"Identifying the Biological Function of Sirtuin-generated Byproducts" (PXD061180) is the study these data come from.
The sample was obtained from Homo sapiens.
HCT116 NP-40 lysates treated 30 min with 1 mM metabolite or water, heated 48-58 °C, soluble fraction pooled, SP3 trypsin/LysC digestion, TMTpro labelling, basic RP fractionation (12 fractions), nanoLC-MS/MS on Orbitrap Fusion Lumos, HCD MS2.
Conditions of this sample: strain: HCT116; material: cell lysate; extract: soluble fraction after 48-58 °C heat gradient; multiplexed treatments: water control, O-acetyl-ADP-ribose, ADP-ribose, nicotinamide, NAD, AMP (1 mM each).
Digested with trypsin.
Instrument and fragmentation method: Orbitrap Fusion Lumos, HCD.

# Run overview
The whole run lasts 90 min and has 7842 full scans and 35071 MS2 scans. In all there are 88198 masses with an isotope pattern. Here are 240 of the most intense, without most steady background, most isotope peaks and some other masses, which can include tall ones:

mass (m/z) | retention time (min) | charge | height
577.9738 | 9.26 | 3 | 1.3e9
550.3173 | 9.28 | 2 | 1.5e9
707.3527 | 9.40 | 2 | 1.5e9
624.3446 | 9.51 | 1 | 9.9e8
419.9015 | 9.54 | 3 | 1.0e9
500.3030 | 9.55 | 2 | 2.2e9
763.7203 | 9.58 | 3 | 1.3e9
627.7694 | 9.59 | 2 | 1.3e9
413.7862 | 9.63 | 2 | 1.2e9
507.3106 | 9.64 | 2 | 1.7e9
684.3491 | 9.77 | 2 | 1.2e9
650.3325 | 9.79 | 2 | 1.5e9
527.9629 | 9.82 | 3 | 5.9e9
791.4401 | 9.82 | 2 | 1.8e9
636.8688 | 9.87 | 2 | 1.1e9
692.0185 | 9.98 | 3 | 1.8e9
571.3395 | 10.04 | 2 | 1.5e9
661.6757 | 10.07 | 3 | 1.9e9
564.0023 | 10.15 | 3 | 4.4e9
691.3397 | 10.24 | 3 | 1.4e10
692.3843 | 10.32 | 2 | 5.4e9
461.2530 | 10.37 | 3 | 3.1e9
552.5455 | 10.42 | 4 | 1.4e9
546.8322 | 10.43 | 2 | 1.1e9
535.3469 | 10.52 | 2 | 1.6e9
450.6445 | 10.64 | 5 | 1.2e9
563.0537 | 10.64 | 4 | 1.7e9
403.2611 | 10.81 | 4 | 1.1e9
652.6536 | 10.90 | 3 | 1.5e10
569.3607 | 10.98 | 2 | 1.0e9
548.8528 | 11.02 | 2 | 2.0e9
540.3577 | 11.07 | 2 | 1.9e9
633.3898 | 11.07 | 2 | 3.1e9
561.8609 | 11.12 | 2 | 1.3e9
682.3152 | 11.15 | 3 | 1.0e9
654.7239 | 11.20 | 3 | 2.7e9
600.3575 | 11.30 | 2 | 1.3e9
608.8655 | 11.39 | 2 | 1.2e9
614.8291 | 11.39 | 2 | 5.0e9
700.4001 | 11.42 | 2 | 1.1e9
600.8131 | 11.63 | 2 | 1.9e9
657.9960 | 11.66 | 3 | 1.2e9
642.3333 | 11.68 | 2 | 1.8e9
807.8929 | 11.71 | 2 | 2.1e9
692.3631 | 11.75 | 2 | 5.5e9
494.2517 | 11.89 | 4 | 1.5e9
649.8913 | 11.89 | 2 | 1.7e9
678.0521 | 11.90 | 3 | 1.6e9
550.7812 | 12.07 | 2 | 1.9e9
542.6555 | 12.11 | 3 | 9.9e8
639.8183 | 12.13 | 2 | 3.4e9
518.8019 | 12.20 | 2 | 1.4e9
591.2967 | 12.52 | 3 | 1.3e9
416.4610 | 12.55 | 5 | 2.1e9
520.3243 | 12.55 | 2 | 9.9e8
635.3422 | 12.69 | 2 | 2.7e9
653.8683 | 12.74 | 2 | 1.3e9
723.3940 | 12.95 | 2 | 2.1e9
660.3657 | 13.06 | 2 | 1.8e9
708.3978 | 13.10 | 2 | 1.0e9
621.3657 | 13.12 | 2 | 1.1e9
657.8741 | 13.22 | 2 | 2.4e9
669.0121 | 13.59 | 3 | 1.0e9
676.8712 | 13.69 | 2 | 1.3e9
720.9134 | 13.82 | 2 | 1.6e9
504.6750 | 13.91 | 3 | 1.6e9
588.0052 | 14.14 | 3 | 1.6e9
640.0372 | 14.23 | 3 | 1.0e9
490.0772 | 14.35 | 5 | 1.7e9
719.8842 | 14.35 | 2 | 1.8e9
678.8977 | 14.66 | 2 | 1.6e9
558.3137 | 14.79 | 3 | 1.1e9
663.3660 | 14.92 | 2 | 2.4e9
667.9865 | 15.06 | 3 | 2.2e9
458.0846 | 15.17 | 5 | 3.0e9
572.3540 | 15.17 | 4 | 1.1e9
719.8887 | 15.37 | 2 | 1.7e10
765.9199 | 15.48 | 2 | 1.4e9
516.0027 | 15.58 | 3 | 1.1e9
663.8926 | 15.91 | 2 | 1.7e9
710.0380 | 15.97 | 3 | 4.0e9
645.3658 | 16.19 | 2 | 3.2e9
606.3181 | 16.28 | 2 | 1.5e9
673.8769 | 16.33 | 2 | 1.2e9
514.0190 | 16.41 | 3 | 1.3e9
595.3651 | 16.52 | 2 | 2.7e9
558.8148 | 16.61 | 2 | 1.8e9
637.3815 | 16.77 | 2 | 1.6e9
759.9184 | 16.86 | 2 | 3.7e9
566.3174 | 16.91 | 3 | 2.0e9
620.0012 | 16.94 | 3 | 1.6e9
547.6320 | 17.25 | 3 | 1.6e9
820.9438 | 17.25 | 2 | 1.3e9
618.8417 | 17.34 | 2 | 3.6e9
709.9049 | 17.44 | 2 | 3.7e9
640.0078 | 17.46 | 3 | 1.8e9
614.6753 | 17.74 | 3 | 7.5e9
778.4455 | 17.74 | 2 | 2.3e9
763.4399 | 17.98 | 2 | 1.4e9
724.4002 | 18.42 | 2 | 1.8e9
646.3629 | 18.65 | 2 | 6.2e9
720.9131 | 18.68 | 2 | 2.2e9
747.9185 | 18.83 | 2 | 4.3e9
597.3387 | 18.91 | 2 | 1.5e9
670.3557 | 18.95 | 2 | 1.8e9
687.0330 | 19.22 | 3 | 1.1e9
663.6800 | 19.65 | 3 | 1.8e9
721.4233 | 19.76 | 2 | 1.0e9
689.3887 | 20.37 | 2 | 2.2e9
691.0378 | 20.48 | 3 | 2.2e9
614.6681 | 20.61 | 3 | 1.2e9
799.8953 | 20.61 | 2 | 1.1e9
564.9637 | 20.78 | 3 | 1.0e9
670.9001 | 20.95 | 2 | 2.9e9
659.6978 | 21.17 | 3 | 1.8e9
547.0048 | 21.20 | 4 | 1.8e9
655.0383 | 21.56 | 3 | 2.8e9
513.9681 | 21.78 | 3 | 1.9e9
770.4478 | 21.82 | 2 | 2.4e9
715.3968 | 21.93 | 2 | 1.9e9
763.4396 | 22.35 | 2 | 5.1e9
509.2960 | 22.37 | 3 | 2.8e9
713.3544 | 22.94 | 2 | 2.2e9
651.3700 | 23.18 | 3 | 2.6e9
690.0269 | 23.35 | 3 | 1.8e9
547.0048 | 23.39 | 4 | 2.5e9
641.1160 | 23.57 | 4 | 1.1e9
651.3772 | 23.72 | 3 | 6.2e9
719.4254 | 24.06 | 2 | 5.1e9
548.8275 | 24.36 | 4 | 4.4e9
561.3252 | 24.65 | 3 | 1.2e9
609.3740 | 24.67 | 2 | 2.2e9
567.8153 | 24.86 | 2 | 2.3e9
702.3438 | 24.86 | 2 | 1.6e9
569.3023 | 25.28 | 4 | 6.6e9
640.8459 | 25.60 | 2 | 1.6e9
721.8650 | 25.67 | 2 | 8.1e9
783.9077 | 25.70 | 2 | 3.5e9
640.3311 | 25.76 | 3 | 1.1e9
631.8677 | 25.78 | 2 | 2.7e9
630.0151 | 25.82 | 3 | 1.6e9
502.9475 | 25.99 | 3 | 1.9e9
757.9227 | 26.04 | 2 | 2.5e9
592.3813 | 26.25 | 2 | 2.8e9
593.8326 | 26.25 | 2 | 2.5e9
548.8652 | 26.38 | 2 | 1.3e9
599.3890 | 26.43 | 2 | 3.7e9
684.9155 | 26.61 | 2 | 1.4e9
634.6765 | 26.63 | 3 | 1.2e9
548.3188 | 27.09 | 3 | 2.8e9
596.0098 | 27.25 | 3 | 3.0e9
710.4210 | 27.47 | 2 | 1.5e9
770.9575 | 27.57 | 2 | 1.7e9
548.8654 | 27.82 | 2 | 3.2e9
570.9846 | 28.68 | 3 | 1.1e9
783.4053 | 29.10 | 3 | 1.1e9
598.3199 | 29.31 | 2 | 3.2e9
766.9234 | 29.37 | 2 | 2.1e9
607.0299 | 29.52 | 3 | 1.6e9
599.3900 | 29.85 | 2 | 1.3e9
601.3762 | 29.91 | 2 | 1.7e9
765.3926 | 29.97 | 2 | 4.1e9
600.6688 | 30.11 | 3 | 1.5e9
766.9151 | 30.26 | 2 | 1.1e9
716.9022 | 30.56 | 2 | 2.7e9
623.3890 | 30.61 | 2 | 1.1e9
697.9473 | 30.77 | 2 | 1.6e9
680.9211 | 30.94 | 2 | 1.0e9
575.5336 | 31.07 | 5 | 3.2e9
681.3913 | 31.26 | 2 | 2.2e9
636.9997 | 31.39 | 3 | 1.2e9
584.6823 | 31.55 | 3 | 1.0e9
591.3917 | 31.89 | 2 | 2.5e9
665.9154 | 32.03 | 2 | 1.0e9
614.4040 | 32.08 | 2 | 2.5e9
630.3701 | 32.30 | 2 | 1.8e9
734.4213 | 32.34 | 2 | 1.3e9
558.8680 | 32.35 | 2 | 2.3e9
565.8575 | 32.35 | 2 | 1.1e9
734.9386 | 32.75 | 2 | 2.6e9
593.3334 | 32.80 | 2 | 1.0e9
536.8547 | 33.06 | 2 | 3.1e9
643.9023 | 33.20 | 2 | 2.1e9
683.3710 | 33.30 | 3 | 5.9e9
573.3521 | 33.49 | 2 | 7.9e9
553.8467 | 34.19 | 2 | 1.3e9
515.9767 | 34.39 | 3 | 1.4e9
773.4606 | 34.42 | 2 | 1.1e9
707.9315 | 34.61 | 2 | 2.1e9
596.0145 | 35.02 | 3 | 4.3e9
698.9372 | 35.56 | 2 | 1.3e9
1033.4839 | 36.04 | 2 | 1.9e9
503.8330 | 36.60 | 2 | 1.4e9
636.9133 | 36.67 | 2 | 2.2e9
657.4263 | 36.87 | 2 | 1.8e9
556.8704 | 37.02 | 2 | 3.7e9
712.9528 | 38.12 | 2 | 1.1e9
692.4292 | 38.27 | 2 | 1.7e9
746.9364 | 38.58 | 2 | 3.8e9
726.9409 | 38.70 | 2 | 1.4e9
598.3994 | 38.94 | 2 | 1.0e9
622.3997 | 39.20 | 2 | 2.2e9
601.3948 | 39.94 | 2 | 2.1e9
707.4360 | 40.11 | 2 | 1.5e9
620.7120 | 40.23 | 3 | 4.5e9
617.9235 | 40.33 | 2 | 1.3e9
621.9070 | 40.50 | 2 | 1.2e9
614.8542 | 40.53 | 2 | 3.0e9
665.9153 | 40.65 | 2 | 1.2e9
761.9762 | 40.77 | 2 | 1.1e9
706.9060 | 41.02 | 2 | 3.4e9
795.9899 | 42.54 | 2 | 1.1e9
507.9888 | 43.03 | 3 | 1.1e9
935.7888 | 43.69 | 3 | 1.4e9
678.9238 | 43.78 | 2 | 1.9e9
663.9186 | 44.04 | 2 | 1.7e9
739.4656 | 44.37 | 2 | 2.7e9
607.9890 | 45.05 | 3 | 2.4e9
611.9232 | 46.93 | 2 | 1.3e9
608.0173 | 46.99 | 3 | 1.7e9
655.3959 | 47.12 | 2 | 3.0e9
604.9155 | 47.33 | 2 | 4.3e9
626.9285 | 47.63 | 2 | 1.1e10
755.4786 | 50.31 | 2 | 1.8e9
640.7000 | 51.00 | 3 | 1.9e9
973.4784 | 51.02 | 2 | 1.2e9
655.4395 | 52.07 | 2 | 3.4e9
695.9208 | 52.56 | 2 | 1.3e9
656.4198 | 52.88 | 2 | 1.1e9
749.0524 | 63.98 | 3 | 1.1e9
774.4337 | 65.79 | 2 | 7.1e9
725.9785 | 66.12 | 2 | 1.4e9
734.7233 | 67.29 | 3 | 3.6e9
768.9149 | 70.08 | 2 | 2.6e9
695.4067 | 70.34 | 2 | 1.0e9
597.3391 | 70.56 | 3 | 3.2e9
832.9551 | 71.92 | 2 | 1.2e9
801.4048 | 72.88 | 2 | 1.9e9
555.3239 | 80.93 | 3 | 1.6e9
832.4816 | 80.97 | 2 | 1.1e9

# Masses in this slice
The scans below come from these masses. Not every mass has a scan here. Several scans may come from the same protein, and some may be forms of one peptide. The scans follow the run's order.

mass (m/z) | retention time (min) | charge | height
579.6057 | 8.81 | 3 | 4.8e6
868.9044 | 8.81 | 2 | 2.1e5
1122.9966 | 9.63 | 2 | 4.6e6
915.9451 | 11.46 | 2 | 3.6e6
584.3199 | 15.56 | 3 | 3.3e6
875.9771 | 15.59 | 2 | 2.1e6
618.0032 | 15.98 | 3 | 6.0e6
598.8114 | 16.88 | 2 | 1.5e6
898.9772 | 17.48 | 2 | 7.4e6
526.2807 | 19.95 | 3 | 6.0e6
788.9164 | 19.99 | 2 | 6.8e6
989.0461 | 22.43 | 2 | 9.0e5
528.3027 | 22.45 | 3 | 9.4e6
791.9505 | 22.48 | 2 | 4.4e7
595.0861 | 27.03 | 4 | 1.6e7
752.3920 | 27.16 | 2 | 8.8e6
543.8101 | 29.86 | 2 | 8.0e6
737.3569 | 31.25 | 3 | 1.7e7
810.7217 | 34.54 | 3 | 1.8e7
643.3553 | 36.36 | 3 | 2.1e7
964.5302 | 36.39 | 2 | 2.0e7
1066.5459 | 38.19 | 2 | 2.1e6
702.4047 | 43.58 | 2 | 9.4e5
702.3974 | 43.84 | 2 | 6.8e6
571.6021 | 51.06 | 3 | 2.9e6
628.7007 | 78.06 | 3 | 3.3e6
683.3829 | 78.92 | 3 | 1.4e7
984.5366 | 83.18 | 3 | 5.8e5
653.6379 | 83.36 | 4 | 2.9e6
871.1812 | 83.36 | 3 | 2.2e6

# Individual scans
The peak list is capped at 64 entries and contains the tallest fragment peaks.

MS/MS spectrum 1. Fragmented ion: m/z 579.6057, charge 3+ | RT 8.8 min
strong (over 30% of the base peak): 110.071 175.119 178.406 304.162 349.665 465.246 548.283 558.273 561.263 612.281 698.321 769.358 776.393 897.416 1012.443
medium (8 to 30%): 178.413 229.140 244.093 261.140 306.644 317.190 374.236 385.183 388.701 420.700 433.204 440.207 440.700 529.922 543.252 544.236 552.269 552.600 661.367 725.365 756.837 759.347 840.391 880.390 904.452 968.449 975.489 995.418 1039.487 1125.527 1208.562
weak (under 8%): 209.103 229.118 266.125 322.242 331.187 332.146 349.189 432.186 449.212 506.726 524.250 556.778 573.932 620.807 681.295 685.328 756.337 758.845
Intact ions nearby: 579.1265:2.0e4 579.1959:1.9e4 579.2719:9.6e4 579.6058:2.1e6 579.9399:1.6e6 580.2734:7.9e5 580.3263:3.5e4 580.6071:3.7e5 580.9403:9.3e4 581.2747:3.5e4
Peak identities: 698.32 -> y5 | 558.27 -> parent-CH4SO+++ | 561.26 -> y4 | 769.36 -> y6 | 465.25 -> b1 | 1012.44 -> y8 | 349.67 -> y5++ | 304.16 -> y2 | 612.28 -> b2 | 776.39 -> b4-CH4SO | 897.42 -> y7 | 110.07 -> imm H | 548.28 -> b2-CH4SO | 175.12 -> y1 | 880.39 -> y7-NH3 | 433.20 -> y3 | 840.39 -> b4 | 440.70 -> y7-NH3++ | 975.49 -> b6-CH4SO | 1208.56 -> y10-CH4SO | 904.45 -> b5-CH4SO | 661.37 -> b3-CH4SO | 1125.53 -> y9 | 440.21 -> y7-H2O++ | 1039.49 -> b6 | 968.45 -> b5 | 385.18 -> y6++ | 725.37 -> b3 | 543.25 -> y4-H2O | 544.24 -> y4-NH3 | 244.09 -> internal DQ | 995.42 -> y8-NH3 | 506.73 -> y8++ | 229.12 -> internal ID | 449.21 -> y7++ | 209.10 -> internal AH | 266.13 -> internal HQ | 681.30 -> y5-NH3 | 573.93 -> parent-NH3+++
Candidate sequences:
  [TMTpro]-C[Carbamidomethyl]M[Oxidation]IDQAHQEER (99%)

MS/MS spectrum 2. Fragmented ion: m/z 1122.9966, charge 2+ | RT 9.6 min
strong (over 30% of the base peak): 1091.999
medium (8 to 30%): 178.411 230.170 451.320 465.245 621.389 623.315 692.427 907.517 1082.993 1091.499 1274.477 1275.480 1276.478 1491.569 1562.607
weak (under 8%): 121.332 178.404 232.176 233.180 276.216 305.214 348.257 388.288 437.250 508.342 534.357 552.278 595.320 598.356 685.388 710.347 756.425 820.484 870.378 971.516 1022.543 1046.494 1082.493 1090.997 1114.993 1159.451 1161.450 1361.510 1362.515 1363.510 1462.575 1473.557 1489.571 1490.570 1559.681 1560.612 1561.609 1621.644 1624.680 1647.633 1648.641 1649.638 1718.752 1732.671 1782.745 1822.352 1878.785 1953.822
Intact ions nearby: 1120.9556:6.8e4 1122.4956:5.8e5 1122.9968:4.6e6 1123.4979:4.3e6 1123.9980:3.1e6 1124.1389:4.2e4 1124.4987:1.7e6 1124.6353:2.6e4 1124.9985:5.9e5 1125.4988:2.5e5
Peak identities: 451.32 -> y1 | 1276.48 -> b8 2nd isotope | 1275.48 -> b8 isotope | 465.25 -> b1 | 621.39 -> y3-CH4SO | 623.32 -> b3 | 907.52 -> y6-CH4SO | 1274.48 -> b8 | 692.43 -> y4-CH4SO | 305.21 -> tag ion | 534.36 -> y2-CH4SO | 552.28 -> b2 | 685.39 -> y3 | 1091.00 -> parent-CH4SO++ | 971.52 -> y6 | 710.35 -> b4 | 1649.64 -> b12 2nd isotope | 756.43 -> y4 | 1363.51 -> b9 2nd isotope | 1362.52 -> b9 isotope | 1022.54 -> y7-CH4SO | 1159.45 -> b7 | 870.38 -> b5 | 1648.64 -> b12 isotope | 598.36 -> y2 | 437.25 -> a1 | 1489.57 -> b10 | 595.32 -> a3 | 1361.51 -> b9 | 820.48 -> y5-CH4SO | 1560.61 -> b11 | 1647.63 -> b12
Candidate sequences:
  [TMTpro]-C[Carbamidomethyl]SASC[Carbamidomethyl]C[Carbamidomethyl]EDSQASM[Oxidation]K[TMTpro] (99%)

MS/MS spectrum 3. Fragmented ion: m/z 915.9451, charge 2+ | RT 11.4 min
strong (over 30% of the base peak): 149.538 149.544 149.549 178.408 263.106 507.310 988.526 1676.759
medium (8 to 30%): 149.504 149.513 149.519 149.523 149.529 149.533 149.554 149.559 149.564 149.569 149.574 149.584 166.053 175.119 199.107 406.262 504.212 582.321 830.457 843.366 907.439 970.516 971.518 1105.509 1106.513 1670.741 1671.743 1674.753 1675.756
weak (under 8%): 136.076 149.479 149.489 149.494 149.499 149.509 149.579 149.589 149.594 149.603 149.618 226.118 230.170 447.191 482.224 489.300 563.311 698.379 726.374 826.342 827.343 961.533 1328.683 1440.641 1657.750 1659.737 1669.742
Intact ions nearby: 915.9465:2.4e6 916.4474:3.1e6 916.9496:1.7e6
Peak identities: 263.11 -> y2 | 507.31 -> b2 | 988.53 -> b7 | 199.11 -> y2-CH4SO | 166.05 -> y1 | 406.26 -> b1 | 504.21 -> y5 | 907.44 -> parent-NH3++ | 830.46 -> b5 | 971.52 -> b7-H2O isotope | 843.37 -> y8 | 970.52 -> b7-H2O | 447.19 -> y4 | 489.30 -> b2-H2O | 482.22 -> internal PPESA | 826.34 -> y8-NH3
Candidate sequences:
  [TMTpro]-TTPPESAPQNGPSPM[Oxidation] (99%)

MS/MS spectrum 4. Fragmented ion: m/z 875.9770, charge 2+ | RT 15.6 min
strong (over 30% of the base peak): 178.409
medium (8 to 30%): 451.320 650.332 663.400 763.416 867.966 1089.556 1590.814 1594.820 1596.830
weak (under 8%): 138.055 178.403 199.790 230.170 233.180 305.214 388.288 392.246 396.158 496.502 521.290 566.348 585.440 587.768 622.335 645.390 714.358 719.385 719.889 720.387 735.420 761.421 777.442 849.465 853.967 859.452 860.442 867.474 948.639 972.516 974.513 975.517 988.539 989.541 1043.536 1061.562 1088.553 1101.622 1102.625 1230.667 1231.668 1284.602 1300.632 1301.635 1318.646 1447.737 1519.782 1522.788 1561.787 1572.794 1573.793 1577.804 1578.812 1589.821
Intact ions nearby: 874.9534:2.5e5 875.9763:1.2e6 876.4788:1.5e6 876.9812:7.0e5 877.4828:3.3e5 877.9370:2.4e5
Peak identities: 663.40 -> y3 | 451.32 -> y1 | 650.33 -> b3 | 763.42 -> b4 | 1088.55 -> b7 | 305.21 -> tag ion | 989.54 -> y6 isotope | 521.29 -> b2 | 988.54 -> y6 | 777.44 -> y4 | 392.25 -> b1 | 735.42 -> a4 | 1101.62 -> y7 | 1300.63 -> b9 | 622.34 -> a3 | 645.39 -> y3-H2O | 974.51 -> b6 | 566.35 -> y2 | 1231.67 -> y8 isotope | 859.45 -> b5-H2O | 1230.67 -> y8
Candidate sequences:
  [TMTpro]-SEELNPNPDK[TMTpro] (99%)

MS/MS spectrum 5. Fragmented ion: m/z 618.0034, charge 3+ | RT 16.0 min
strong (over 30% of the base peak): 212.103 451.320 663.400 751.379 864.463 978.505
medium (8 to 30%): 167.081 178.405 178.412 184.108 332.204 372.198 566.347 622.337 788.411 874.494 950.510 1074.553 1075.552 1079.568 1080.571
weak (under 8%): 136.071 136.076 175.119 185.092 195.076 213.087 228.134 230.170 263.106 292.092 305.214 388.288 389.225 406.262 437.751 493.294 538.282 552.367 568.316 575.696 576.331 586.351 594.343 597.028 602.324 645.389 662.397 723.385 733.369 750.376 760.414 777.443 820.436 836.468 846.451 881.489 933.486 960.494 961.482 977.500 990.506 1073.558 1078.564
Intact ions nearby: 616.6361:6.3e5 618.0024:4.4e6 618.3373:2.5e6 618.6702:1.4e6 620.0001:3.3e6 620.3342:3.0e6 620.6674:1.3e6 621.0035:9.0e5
Against scan 4, this peptide measures about 101.05 Da heavier. Shared peaks include scan 4's y1, y2, y3 and y4. Shifted by that mass: that scan's b1 to 493.29 (b2 here), b2 to 622.34 (b3 here), b3 to 751.38 (b4 here), b4 to 864.46 (b5 here), b6 to 1075.55 (b7 here).
Peak identities: 663.40 -> y3 | 751.38 -> b4 | 978.51 -> b6 | 212.10 -> internal NP | 864.46 -> b5 | 451.32 -> y1 | 332.20 -> y3++ | 566.35 -> y2 | 622.34 -> b3 | 184.11 -> internal NP-CO | 874.49 -> y5 | 1075.55 -> b7 | 950.51 -> a6 | 305.21 -> tag ion | 723.39 -> a4 | 406.26 -> b1 | 437.75 -> y5++ | 961.48 -> b6-NH3 | 777.44 -> y4 | 836.47 -> a5 | 493.29 -> b2 | 228.13 -> internal LN | 846.45 -> b5-H2O | 960.49 -> b6-H2O | 185.09 -> internal PD-CO | 645.39 -> y3-H2O | 389.23 -> y4++ | 733.37 -> b4-H2O | 213.09 -> internal PD | 594.34 -> a3 | 760.41 -> y4-NH3
Candidate sequences:
  [TMTpro]-TSEELNPNPDK[TMTpro] (99%)

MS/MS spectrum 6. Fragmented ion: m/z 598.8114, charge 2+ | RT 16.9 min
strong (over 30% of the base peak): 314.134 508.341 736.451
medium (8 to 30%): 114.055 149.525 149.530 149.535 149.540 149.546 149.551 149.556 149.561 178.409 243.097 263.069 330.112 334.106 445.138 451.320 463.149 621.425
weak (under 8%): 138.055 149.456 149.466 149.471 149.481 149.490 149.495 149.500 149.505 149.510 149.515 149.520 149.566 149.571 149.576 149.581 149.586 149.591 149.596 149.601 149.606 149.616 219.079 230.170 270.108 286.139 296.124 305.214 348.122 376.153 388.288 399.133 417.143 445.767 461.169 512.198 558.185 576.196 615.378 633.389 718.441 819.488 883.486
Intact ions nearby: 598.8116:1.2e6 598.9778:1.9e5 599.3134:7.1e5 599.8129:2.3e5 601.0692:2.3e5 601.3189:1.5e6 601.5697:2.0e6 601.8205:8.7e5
Peak identities: 508.34 -> y2 | 314.13 -> b3 | 736.45 -> y4 | 621.43 -> y3 | 243.10 -> b2 | 334.11 -> internal AM[Oxidation]D | 451.32 -> y1 | 263.07 -> internal M[Oxidation]D | 330.11 -> internal EAM[Oxidation]-H2O | 114.06 -> b1 | 463.15 -> internal EAM[Oxidation]D | 819.49 -> y5-CH4SO | 348.12 -> internal EAM[Oxidation] | 376.15 -> internal M[Oxidation]DL | 219.08 -> internal AM[Oxidation] | 576.20 -> b5 | 461.17 -> b4 | 883.49 -> y5 | 512.20 -> b5-CH4SO | 296.12 -> b3-H2O | 558.19 -> b5-H2O | 286.14 -> a3 | 305.21 -> tag ion | 718.44 -> y4-H2O
Candidate sequences:
  [Acetyl]-AEAM[Oxidation]DLGK[TMTpro] (99%)

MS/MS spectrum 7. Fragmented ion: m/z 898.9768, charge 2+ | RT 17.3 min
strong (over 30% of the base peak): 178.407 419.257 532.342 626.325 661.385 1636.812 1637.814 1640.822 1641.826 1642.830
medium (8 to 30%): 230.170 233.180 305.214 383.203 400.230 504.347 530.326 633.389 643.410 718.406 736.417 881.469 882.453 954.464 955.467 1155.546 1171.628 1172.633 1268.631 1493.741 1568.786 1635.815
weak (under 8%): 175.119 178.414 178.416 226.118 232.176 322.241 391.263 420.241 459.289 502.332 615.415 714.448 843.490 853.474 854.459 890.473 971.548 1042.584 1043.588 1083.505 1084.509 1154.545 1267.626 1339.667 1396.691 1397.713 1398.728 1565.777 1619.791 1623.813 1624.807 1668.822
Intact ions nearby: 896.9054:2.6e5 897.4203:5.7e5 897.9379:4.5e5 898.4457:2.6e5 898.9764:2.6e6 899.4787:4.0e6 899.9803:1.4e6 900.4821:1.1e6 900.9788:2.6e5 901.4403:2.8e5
Peak identities: 626.33 -> y5 | 400.23 -> y3 | 305.21 -> tag ion | 530.33 -> b3 | 955.47 -> y9 isotope | 954.46 -> y9 | 383.20 -> y3-NH3 | 643.41 -> b4 | 1171.63 -> b10 | 1154.55 -> y11 | 175.12 -> y1 | 843.49 -> b6 | 714.45 -> b5 | 459.29 -> b2 | 1043.59 -> b9 isotope | 971.55 -> b8 | 1267.63 -> y12 | 1042.58 -> b9 | 502.33 -> a3 | 1397.71 -> b12 | 1083.51 -> y10 | 615.42 -> a4
Candidate sequences:
  [TMTpro]-PGALAEGAAEPEPQR (99%)

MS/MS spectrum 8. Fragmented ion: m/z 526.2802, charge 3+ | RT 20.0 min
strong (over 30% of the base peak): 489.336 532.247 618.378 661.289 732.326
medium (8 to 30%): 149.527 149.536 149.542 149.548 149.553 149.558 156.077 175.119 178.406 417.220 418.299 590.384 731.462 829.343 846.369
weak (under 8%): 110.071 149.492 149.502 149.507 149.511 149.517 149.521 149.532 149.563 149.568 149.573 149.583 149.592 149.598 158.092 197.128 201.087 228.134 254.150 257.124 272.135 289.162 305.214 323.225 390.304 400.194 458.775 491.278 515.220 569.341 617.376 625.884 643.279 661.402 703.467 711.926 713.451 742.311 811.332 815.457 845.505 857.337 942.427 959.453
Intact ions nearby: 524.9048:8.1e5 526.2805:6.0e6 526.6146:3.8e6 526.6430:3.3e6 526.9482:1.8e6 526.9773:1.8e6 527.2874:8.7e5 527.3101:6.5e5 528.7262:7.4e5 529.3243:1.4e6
Peak identities: 618.38 -> b3 | 489.34 -> b2 | 532.25 -> y4 | 661.29 -> y5 | 732.33 -> y6 | 418.30 -> b1 | 417.22 -> y3 | 731.46 -> b4 | 846.37 -> y7 | 829.34 -> y7-NH3 | 175.12 -> y1 | 590.38 -> a3 | 228.13 -> internal LN | 643.28 -> y5-H2O | 400.19 -> y3-NH3 | 845.51 -> b5 | 390.30 -> a1 | 289.16 -> y2 | 158.09 -> y1-NH3 | 305.21 -> tag ion | 942.43 -> y8-NH3 | 272.14 -> y2-NH3 | 201.09 -> internal AE | 515.22 -> y4-NH3 | 703.47 -> a4 | 959.45 -> y8 | 713.45 -> b4-H2O
Candidate sequences:
  [TMTpro]-LAELNAEDQNR (99%)

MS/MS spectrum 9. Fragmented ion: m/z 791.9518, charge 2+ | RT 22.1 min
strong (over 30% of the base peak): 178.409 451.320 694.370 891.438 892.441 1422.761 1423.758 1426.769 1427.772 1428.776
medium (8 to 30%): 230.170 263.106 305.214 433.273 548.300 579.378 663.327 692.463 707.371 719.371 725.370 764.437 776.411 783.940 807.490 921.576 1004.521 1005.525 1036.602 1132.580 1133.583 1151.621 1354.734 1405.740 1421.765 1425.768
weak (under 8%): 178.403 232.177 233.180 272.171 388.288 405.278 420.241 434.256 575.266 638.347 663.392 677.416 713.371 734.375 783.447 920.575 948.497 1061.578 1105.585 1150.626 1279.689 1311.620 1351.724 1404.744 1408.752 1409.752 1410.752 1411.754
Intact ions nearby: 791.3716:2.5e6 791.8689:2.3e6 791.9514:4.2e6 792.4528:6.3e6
Peak identities: 451.32 -> y1 | 891.44 -> b5 | 663.33 -> b3 | 692.46 -> y3 | 305.21 -> tag ion | 548.30 -> b2 | 579.38 -> y2 | 433.27 -> b1 | 807.49 -> y4 | 776.41 -> b4 | 1004.52 -> b6 | 1132.58 -> b7 | 920.58 -> y5 | 1150.63 -> y7 | 405.28 -> a1
Candidate sequences:
  [TMTpro]-QDDIDLQK[TMTpro] (99%)

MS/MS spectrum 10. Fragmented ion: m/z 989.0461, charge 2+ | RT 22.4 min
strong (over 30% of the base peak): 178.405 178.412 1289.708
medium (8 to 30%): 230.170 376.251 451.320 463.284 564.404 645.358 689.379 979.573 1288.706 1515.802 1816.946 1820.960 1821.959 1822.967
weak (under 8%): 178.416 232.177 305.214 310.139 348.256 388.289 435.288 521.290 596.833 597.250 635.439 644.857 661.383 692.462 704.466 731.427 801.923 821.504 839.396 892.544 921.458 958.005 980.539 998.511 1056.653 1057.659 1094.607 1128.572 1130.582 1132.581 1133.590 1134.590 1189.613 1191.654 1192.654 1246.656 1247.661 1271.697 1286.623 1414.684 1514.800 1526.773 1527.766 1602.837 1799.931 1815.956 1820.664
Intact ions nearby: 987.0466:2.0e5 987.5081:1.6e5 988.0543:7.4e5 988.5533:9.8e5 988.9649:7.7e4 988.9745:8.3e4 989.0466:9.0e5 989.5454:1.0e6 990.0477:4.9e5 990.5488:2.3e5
Peak identities: 689.38 -> b4 | 463.28 -> b2 | 1288.71 -> y10 | 376.25 -> b1 | 451.32 -> y1 | 564.40 -> y2 | 979.57 -> y7 | 305.21 -> tag ion | 644.86 -> y10++ | 998.51 -> b7 | 661.38 -> a4 | 692.46 -> y4 | 348.26 -> a1 | 1514.80 -> y12 | 1192.65 -> y9 isotope | 1191.65 -> y9 | 635.44 -> y3 | 821.50 -> y5 | 435.29 -> a2 | 310.14 -> internal PPD | 1094.61 -> y8 | 892.54 -> y6 | 1526.77 -> b13 | 597.25 -> internal PPDSAE
Candidate sequences:
  [TMTpro]-ASPEPPDSAEGALK[TMTpro] (99%)

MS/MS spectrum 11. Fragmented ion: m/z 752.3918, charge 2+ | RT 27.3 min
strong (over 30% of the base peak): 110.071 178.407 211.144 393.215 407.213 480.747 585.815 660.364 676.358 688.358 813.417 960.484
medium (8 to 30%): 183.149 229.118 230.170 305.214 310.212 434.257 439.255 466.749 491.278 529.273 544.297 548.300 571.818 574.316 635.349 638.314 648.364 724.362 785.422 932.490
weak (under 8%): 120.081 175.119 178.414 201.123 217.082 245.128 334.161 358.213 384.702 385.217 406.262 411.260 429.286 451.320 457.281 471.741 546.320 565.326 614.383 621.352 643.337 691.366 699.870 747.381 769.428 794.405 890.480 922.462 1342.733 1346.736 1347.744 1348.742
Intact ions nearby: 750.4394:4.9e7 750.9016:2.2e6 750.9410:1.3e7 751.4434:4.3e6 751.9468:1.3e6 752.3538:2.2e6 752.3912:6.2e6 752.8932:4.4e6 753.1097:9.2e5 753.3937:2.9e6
Peak identities: 676.36 -> b3 | 480.75 -> b5++ | 813.42 -> b4 | 960.48 -> b5 | 110.07 -> imm H | 585.82 -> b7++ | 932.49 -> a5 | 785.42 -> a4 | 310.21 -> internal PLV | 434.26 -> b1 | 529.27 -> b6++ | 544.30 -> y5 | 439.26 -> internal PLVE | 648.36 -> a3 | 548.30 -> b2 | 305.21 -> tag ion | 635.35 -> b8++ | 334.16 -> y3 | 358.21 -> internal FPL | 217.08 -> y2-H2O | 120.08 -> imm F | 471.74 -> b5-H2O++ | 691.37 -> y6 | 406.26 -> a1 | 699.87 -> b9++ | 457.28 -> internal FPLV
Candidate sequences:
  [TMTpro]-ENQHFPLVES (99%)

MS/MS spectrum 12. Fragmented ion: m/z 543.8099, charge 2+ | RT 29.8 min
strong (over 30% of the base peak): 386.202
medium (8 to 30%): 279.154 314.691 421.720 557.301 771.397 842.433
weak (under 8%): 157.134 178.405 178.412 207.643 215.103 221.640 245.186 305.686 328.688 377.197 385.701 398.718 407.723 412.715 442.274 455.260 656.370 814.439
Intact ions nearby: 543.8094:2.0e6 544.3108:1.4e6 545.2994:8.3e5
Peak identities: 386.20 -> b4++ | 421.72 -> b5++ | 771.40 -> b4 | 842.43 -> b5 | 557.30 -> b2 | 442.27 -> b1 | 377.20 -> b4-H2O++ | 245.19 -> y2 | 656.37 -> b3 | 814.44 -> a5 | 412.72 -> b5-H2O++ | 215.10 -> internal DV
Candidate sequences:
  [TMTpro]-HDVDALL (95%)

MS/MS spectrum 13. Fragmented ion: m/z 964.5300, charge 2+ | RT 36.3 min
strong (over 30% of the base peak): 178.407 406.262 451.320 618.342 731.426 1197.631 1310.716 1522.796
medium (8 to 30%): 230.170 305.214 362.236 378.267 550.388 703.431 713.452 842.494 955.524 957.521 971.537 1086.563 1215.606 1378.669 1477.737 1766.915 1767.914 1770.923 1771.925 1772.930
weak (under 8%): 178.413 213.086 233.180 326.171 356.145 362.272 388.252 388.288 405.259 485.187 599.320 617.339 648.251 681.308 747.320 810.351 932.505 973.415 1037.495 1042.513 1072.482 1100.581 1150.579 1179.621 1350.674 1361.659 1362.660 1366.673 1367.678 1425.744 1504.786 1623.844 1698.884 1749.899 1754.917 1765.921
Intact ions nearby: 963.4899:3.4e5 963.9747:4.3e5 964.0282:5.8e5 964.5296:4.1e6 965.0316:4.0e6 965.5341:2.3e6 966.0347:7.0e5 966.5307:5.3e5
Peak identities: 406.26 -> b1 | 1197.63 -> y7 | 618.34 -> b3 | 1522.80 -> y10 | 451.32 -> y1 | 731.43 -> b4 | 1310.72 -> y8 | 713.45 -> y3 | 550.39 -> y2 | 1215.61 -> b8 | 842.49 -> y4 | 1378.67 -> b9 | 378.27 -> a1 | 971.54 -> y5 | 1477.74 -> b10 | 305.21 -> tag ion | 955.52 -> parent-H2O++ | 1086.56 -> b7 | 703.43 -> a4 | 957.52 -> b6 | 485.19 -> internal PEEE | 648.25 -> internal PEEEY | 356.15 -> internal PEE | 747.32 -> internal PEEEYV | 1100.58 -> y6 | 213.09 -> internal PD | 326.17 -> internal PDL | 1504.79 -> y10-H2O | 1350.67 -> a9 | 1179.62 -> y7-H2O | 599.32 -> y7++ | 681.31 -> internal PDLPEE | 1425.74 -> y9
Candidate sequences:
  [TMTpro]-TPDLPEEEYVK[TMTpro] (99%)

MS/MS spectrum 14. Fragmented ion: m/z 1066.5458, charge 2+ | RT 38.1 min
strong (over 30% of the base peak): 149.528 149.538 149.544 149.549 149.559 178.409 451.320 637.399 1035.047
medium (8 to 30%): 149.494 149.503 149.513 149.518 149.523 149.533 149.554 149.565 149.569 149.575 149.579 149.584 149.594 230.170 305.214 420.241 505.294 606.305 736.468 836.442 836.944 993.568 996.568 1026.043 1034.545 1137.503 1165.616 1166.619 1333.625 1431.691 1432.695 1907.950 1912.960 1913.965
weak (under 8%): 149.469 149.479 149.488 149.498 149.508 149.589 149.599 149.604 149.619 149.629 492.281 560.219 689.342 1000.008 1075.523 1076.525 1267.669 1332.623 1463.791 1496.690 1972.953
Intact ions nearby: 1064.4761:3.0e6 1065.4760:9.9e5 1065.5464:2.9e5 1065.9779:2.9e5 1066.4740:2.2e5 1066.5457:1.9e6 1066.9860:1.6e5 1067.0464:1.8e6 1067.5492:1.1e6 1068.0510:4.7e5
Peak identities: 451.32 -> y1 | 637.40 -> y2 | 606.31 -> b3 | 420.24 -> b1 | 1034.55 -> parent-CH4SO++ | 305.21 -> tag ion | 736.47 -> y3 | 1432.70 -> b11-CH4SO isotope | 1333.63 -> b10-CH4SO isotope | 1166.62 -> y7 isotope | 993.57 -> y5 | 1431.69 -> b11-CH4SO | 1165.62 -> y7 | 1076.53 -> b8-CH4SO isotope | 1075.52 -> b8-CH4SO | 1332.62 -> b10-CH4SO | 689.34 -> b4-CH4SO
Candidate sequences:
  [TMTpro]-DADM[Oxidation]LTGDEQVWK[TMTpro] (90%)

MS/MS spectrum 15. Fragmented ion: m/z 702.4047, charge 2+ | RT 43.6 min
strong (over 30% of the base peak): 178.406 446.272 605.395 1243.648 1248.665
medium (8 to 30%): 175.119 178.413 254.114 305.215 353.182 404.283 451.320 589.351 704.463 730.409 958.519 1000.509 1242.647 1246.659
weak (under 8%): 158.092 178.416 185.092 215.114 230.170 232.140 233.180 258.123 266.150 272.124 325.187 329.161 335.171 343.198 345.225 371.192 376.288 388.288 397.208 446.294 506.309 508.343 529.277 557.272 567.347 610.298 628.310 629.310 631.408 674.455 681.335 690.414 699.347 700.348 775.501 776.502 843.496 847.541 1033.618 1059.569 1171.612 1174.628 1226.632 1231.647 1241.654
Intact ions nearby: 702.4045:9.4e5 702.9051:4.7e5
Peak identities: 446.27 -> y4 | 1000.51 -> y8 | 404.28 -> b1 | 958.52 -> b5 | 175.12 -> y1 | 730.41 -> b3 | 305.22 -> tag ion | 376.29 -> a1 | 567.35 -> b2 | 215.11 -> y2-NH3 | 345.23 -> y3 | 843.50 -> b4 | 1059.57 -> b6 | 232.14 -> y2 | 158.09 -> y1-NH3
Candidate sequences:
  [TMTpro]-VYYIDTLGR (90%)

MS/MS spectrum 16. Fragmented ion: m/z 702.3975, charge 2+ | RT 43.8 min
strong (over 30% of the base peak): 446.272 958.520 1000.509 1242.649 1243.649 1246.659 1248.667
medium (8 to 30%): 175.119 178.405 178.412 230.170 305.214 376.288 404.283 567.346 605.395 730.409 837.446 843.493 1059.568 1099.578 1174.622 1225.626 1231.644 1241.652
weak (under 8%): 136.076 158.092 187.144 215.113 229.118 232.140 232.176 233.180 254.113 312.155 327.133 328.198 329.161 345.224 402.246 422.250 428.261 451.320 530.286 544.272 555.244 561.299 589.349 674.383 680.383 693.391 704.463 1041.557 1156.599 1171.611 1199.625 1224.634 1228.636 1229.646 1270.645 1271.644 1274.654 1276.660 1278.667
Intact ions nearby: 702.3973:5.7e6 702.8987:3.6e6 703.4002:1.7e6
The same precursor as scan 15 and at about the same time. Shared peaks include scan 15's b4, b5, b6, y1, y2, y3, y4 and y8.
Peak identities: 446.27 -> y4 | 1000.51 -> y8 | 958.52 -> b5 | 730.41 -> b3 | 404.28 -> b1 | 175.12 -> y1 | 567.35 -> b2 | 376.29 -> a1 | 1059.57 -> b6 | 837.45 -> y7 | 843.49 -> b4 | 305.21 -> tag ion | 215.11 -> y2-NH3 | 1041.56 -> b6-H2O | 158.09 -> y1-NH3 | 561.30 -> y5 | 232.14 -> y2 | 674.38 -> y6 | 345.22 -> y3 | 693.39 -> parent-H2O++ | 328.20 -> y3-NH3 | 544.27 -> y5-NH3 | 136.08 -> imm Y | 555.24 -> internal YYID | 428.26 -> y4-H2O
Candidate sequences:
  [TMTpro]-VYYIDTLGR (99%)

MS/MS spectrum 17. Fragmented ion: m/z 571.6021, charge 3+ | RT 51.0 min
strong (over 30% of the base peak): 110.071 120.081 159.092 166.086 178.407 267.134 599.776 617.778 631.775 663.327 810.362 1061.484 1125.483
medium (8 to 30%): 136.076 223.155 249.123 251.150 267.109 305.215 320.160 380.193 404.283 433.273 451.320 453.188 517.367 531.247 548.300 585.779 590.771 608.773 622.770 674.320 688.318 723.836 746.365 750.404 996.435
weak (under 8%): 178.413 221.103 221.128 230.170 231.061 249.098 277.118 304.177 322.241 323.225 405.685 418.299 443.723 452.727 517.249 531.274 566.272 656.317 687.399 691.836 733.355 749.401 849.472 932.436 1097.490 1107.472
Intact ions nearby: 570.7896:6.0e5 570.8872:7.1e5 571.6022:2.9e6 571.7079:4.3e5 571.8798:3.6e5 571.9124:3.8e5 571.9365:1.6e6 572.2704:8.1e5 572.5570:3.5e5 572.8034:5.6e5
Peak identities: 120.08 -> imm F | 166.09 -> y1 | 631.78 -> b7++ | 110.07 -> imm H | 663.33 -> b3 | 1125.48 -> b6 | 159.09 -> imm W | 810.36 -> b4 | 267.13 -> y2 | 1061.48 -> b6-CH4SO | 433.27 -> b1 | 548.30 -> b2 | 996.44 -> b5 | 453.19 -> internal WEH | 267.11 -> internal EH | 223.16 -> internal HI-CO | 251.15 -> internal HI | 746.37 -> b4-CH4SO | 622.77 -> b7-H2O++ | 320.16 -> y3-H2O | 249.12 -> y2-H2O | 380.19 -> internal EHI | 688.32 -> b8++ | 723.84 -> b9++ | 305.22 -> tag ion | 249.10 -> internal EH-H2O | 566.27 -> internal WEHI | 531.27 -> b2-NH3 | 231.06 -> internal DD | 1107.47 -> b6-H2O | 1097.49 -> a6
Candidate sequences:
  [TMTpro]-QDDM[Oxidation]WEHIATF (99%)

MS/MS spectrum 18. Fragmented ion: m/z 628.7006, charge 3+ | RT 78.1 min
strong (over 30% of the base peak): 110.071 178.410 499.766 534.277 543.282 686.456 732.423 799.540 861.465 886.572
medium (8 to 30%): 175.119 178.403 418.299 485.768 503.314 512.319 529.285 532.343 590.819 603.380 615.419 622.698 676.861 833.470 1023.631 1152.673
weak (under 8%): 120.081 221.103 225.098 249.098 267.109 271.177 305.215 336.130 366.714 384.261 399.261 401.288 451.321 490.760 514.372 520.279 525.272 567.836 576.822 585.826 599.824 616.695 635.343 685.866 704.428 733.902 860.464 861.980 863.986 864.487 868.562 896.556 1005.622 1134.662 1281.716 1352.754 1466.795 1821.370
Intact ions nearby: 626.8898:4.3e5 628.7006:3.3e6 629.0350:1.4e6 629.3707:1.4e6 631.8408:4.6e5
Peak identities: 886.57 -> y8 | 861.47 -> b5 | 686.46 -> y6 | 799.54 -> y7 | 110.07 -> imm H | 732.42 -> b4 | 499.77 -> b6++ | 543.28 -> b7++ | 534.28 -> b7-H2O++ | 622.70 -> parent-H2O+++ | 603.38 -> b3 | 1023.63 -> y9 | 615.42 -> y5 | 175.12 -> y1 | 676.86 -> b10-H2O++ | 532.34 -> b2 | 512.32 -> y9++ | 503.31 -> y9-H2O++ | 1152.67 -> y10 | 833.47 -> a5 | 418.30 -> b1 | 590.82 -> b8-H2O++ | 1281.72 -> y11 | 267.11 -> internal EH | 868.56 -> y8-H2O | 635.34 -> b9++ | 225.10 -> internal HS | 1466.80 -> y13 | 704.43 -> a4 | 514.37 -> y4 | 1352.75 -> y12 | 733.90 -> y13++ | 271.18 -> y2-NH3 | 567.84 -> y10-H2O++ | 401.29 -> y3 | 249.10 -> internal EH-H2O | 599.82 -> b8++ | 399.26 -> internal IATL | 685.87 -> b10++ | 490.76 -> b6-H2O++ | 1134.66 -> y10-H2O | 305.22 -> tag ion | 384.26 -> y3-NH3 | 1005.62 -> y9-H2O
Candidate sequences:
  [TMTpro]-LNAEEHSIATLLLR (99%)

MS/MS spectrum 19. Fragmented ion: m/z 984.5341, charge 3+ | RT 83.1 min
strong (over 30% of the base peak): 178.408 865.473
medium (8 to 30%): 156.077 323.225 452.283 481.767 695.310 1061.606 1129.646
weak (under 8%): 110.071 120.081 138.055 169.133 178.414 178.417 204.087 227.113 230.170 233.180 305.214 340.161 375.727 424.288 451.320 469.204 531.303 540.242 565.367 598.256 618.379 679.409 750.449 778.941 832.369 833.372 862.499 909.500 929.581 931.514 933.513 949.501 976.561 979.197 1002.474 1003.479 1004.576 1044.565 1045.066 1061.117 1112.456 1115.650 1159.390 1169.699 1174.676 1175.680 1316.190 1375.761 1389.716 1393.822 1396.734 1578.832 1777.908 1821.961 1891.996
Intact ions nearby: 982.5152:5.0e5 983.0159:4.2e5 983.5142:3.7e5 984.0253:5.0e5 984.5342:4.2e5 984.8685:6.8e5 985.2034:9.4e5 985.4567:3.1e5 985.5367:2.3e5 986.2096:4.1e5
Peak identities: no ion series assigned
Candidate sequences: none found

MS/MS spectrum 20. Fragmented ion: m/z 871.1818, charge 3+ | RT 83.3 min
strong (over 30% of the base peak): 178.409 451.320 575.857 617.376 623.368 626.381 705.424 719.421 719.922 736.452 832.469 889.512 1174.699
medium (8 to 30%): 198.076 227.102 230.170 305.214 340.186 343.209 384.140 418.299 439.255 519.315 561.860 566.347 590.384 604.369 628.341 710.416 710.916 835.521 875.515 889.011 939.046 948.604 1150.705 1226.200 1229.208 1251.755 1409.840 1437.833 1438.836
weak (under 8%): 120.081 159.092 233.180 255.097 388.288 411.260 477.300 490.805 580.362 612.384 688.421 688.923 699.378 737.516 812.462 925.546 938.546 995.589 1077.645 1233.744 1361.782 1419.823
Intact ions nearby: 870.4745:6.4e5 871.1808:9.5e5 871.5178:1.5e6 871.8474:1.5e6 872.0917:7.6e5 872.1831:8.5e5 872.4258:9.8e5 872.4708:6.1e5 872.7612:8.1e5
Peak identities: 623.37 -> y3 | 736.45 -> y4 | 626.38 -> b6++ | 1174.70 -> y8 | 451.32 -> y1 | 832.47 -> b9++ | 719.92 -> b7++ isotope | 719.42 -> b7++ | 617.38 -> b6-H2O++ | 889.51 -> b10++ isotope | 575.86 -> b5++ | 835.52 -> y5 | 340.19 -> internal PEL | 1251.76 -> b6 | 889.01 -> b10++ | 227.10 -> internal PE | 566.35 -> y2 | 710.92 -> b7-H2O++ isotope | 948.60 -> y6 | 710.42 -> b7-H2O++ | 439.26 -> internal PELV | 1438.84 -> b7 isotope | 1150.71 -> b5 | 519.32 -> b4++ | 1437.83 -> b7 | 1409.84 -> a7 | 305.21 -> tag ion | 159.09 -> imm W | 490.81 -> b3++ | 1077.65 -> y7 | 1419.82 -> b7-H2O | 737.52 -> b1 | 938.55 -> b11++ | 1233.74 -> b6-H2O
Candidate sequences:
  [TMTpro]-K[TMTpro]NEGLTWPELVIGDK[TMTpro] (99%)

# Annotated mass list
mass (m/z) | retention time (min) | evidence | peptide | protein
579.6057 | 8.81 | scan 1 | [TMTpro]-C[Carbamidomethyl]M[Oxidation]IDQAHQEER | EIF3K
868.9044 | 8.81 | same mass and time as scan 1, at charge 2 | [TMTpro]-C[Carbamidomethyl]M[Oxidation]IDQAHQEER | EIF3K
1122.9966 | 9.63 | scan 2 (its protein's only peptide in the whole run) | [TMTpro]-C[Carbamidomethyl]SASC[Carbamidomethyl]C[Carbamidomethyl]EDSQASM[Oxidation]K[TMTpro] | FAM136A (rests on one peptide)
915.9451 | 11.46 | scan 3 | [TMTpro]-TTPPESAPQNGPSPM[Oxidation] | IRF2BPL
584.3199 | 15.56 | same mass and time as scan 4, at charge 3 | [TMTpro]-SEELNPNPDK[TMTpro] | NUDCD1
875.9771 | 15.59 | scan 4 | [TMTpro]-SEELNPNPDK[TMTpro] | NUDCD1
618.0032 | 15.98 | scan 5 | [TMTpro]-TSEELNPNPDK[TMTpro] | NUDCD1
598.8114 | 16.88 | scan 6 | [Acetyl]-AEAM[Oxidation]DLGK[TMTpro] | TERF2IP
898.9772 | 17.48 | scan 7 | [TMTpro]-PGALAEGAAEPEPQR | TERF2IP
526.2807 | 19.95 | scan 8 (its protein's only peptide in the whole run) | [TMTpro]-LAELNAEDQNR | CDKN1C (rests on one peptide)
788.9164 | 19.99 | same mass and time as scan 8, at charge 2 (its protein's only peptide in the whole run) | [TMTpro]-LAELNAEDQNR | CDKN1C (rests on one peptide)
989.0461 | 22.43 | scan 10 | [TMTpro]-ASPEPPDSAEGALK[TMTpro] | IRF2BPL
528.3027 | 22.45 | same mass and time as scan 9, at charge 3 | [TMTpro]-QDDIDLQK[TMTpro] | TERF2IP
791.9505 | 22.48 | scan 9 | [TMTpro]-QDDIDLQK[TMTpro] | TERF2IP
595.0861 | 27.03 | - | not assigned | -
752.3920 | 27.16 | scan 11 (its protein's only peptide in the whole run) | [TMTpro]-ENQHFPLVES | CDCA3 (rests on one peptide)
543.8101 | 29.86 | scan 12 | [TMTpro]-HDVDALL | NUDCD1
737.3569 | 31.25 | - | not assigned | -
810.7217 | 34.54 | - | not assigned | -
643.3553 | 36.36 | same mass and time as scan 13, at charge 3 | [TMTpro]-TPDLPEEEYVK[TMTpro] | TERF2IP
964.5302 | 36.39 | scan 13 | [TMTpro]-TPDLPEEEYVK[TMTpro] | TERF2IP
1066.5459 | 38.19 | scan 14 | [TMTpro]-DADM[Oxidation]LTGDEQVWK[TMTpro] | SMYD3
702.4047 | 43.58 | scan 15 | [TMTpro]-VYYIDTLGR | NUDCD1
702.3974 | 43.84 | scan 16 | [TMTpro]-VYYIDTLGR | NUDCD1
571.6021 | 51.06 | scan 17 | [TMTpro]-QDDM[Oxidation]WEHIATF | NUDCD1
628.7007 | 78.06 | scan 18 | [TMTpro]-LNAEEHSIATLLLR | NUDCD1
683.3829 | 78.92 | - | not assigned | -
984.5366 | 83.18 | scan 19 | not assigned | -
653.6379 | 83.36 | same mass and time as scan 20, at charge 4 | [TMTpro]-K[TMTpro]NEGLTWPELVIGDK[TMTpro] | NUDCD1
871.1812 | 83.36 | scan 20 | [TMTpro]-K[TMTpro]NEGLTWPELVIGDK[TMTpro] | NUDCD1

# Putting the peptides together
- Scans 3 and 10: 2 peptides of Probable E3 ubiquitin-protein ligase IRF2BPL (IRF2BPL, Q9H1B7). These scans cover residues 546-559 and 610-624 of its 796 residues.
- Scans 4, 5, 12, 15, 16, 17, 18 and 20: 7 peptides of NudC domain-containing protein 1 (NUDCD1, Q96RS6). These scans cover residues 75-83, 173-186, 351-365, 387-397, 459-465 and 473-483 of its 583 residues.
- Scans 6, 7, 9 and 13: 4 peptides of Telomeric repeat-binding factor 2-interacting protein 1 (TERF2IP, Q9NYB0). These scans cover residues 2-9, 115-129, 230-240 and 365-372 of its 399 residues.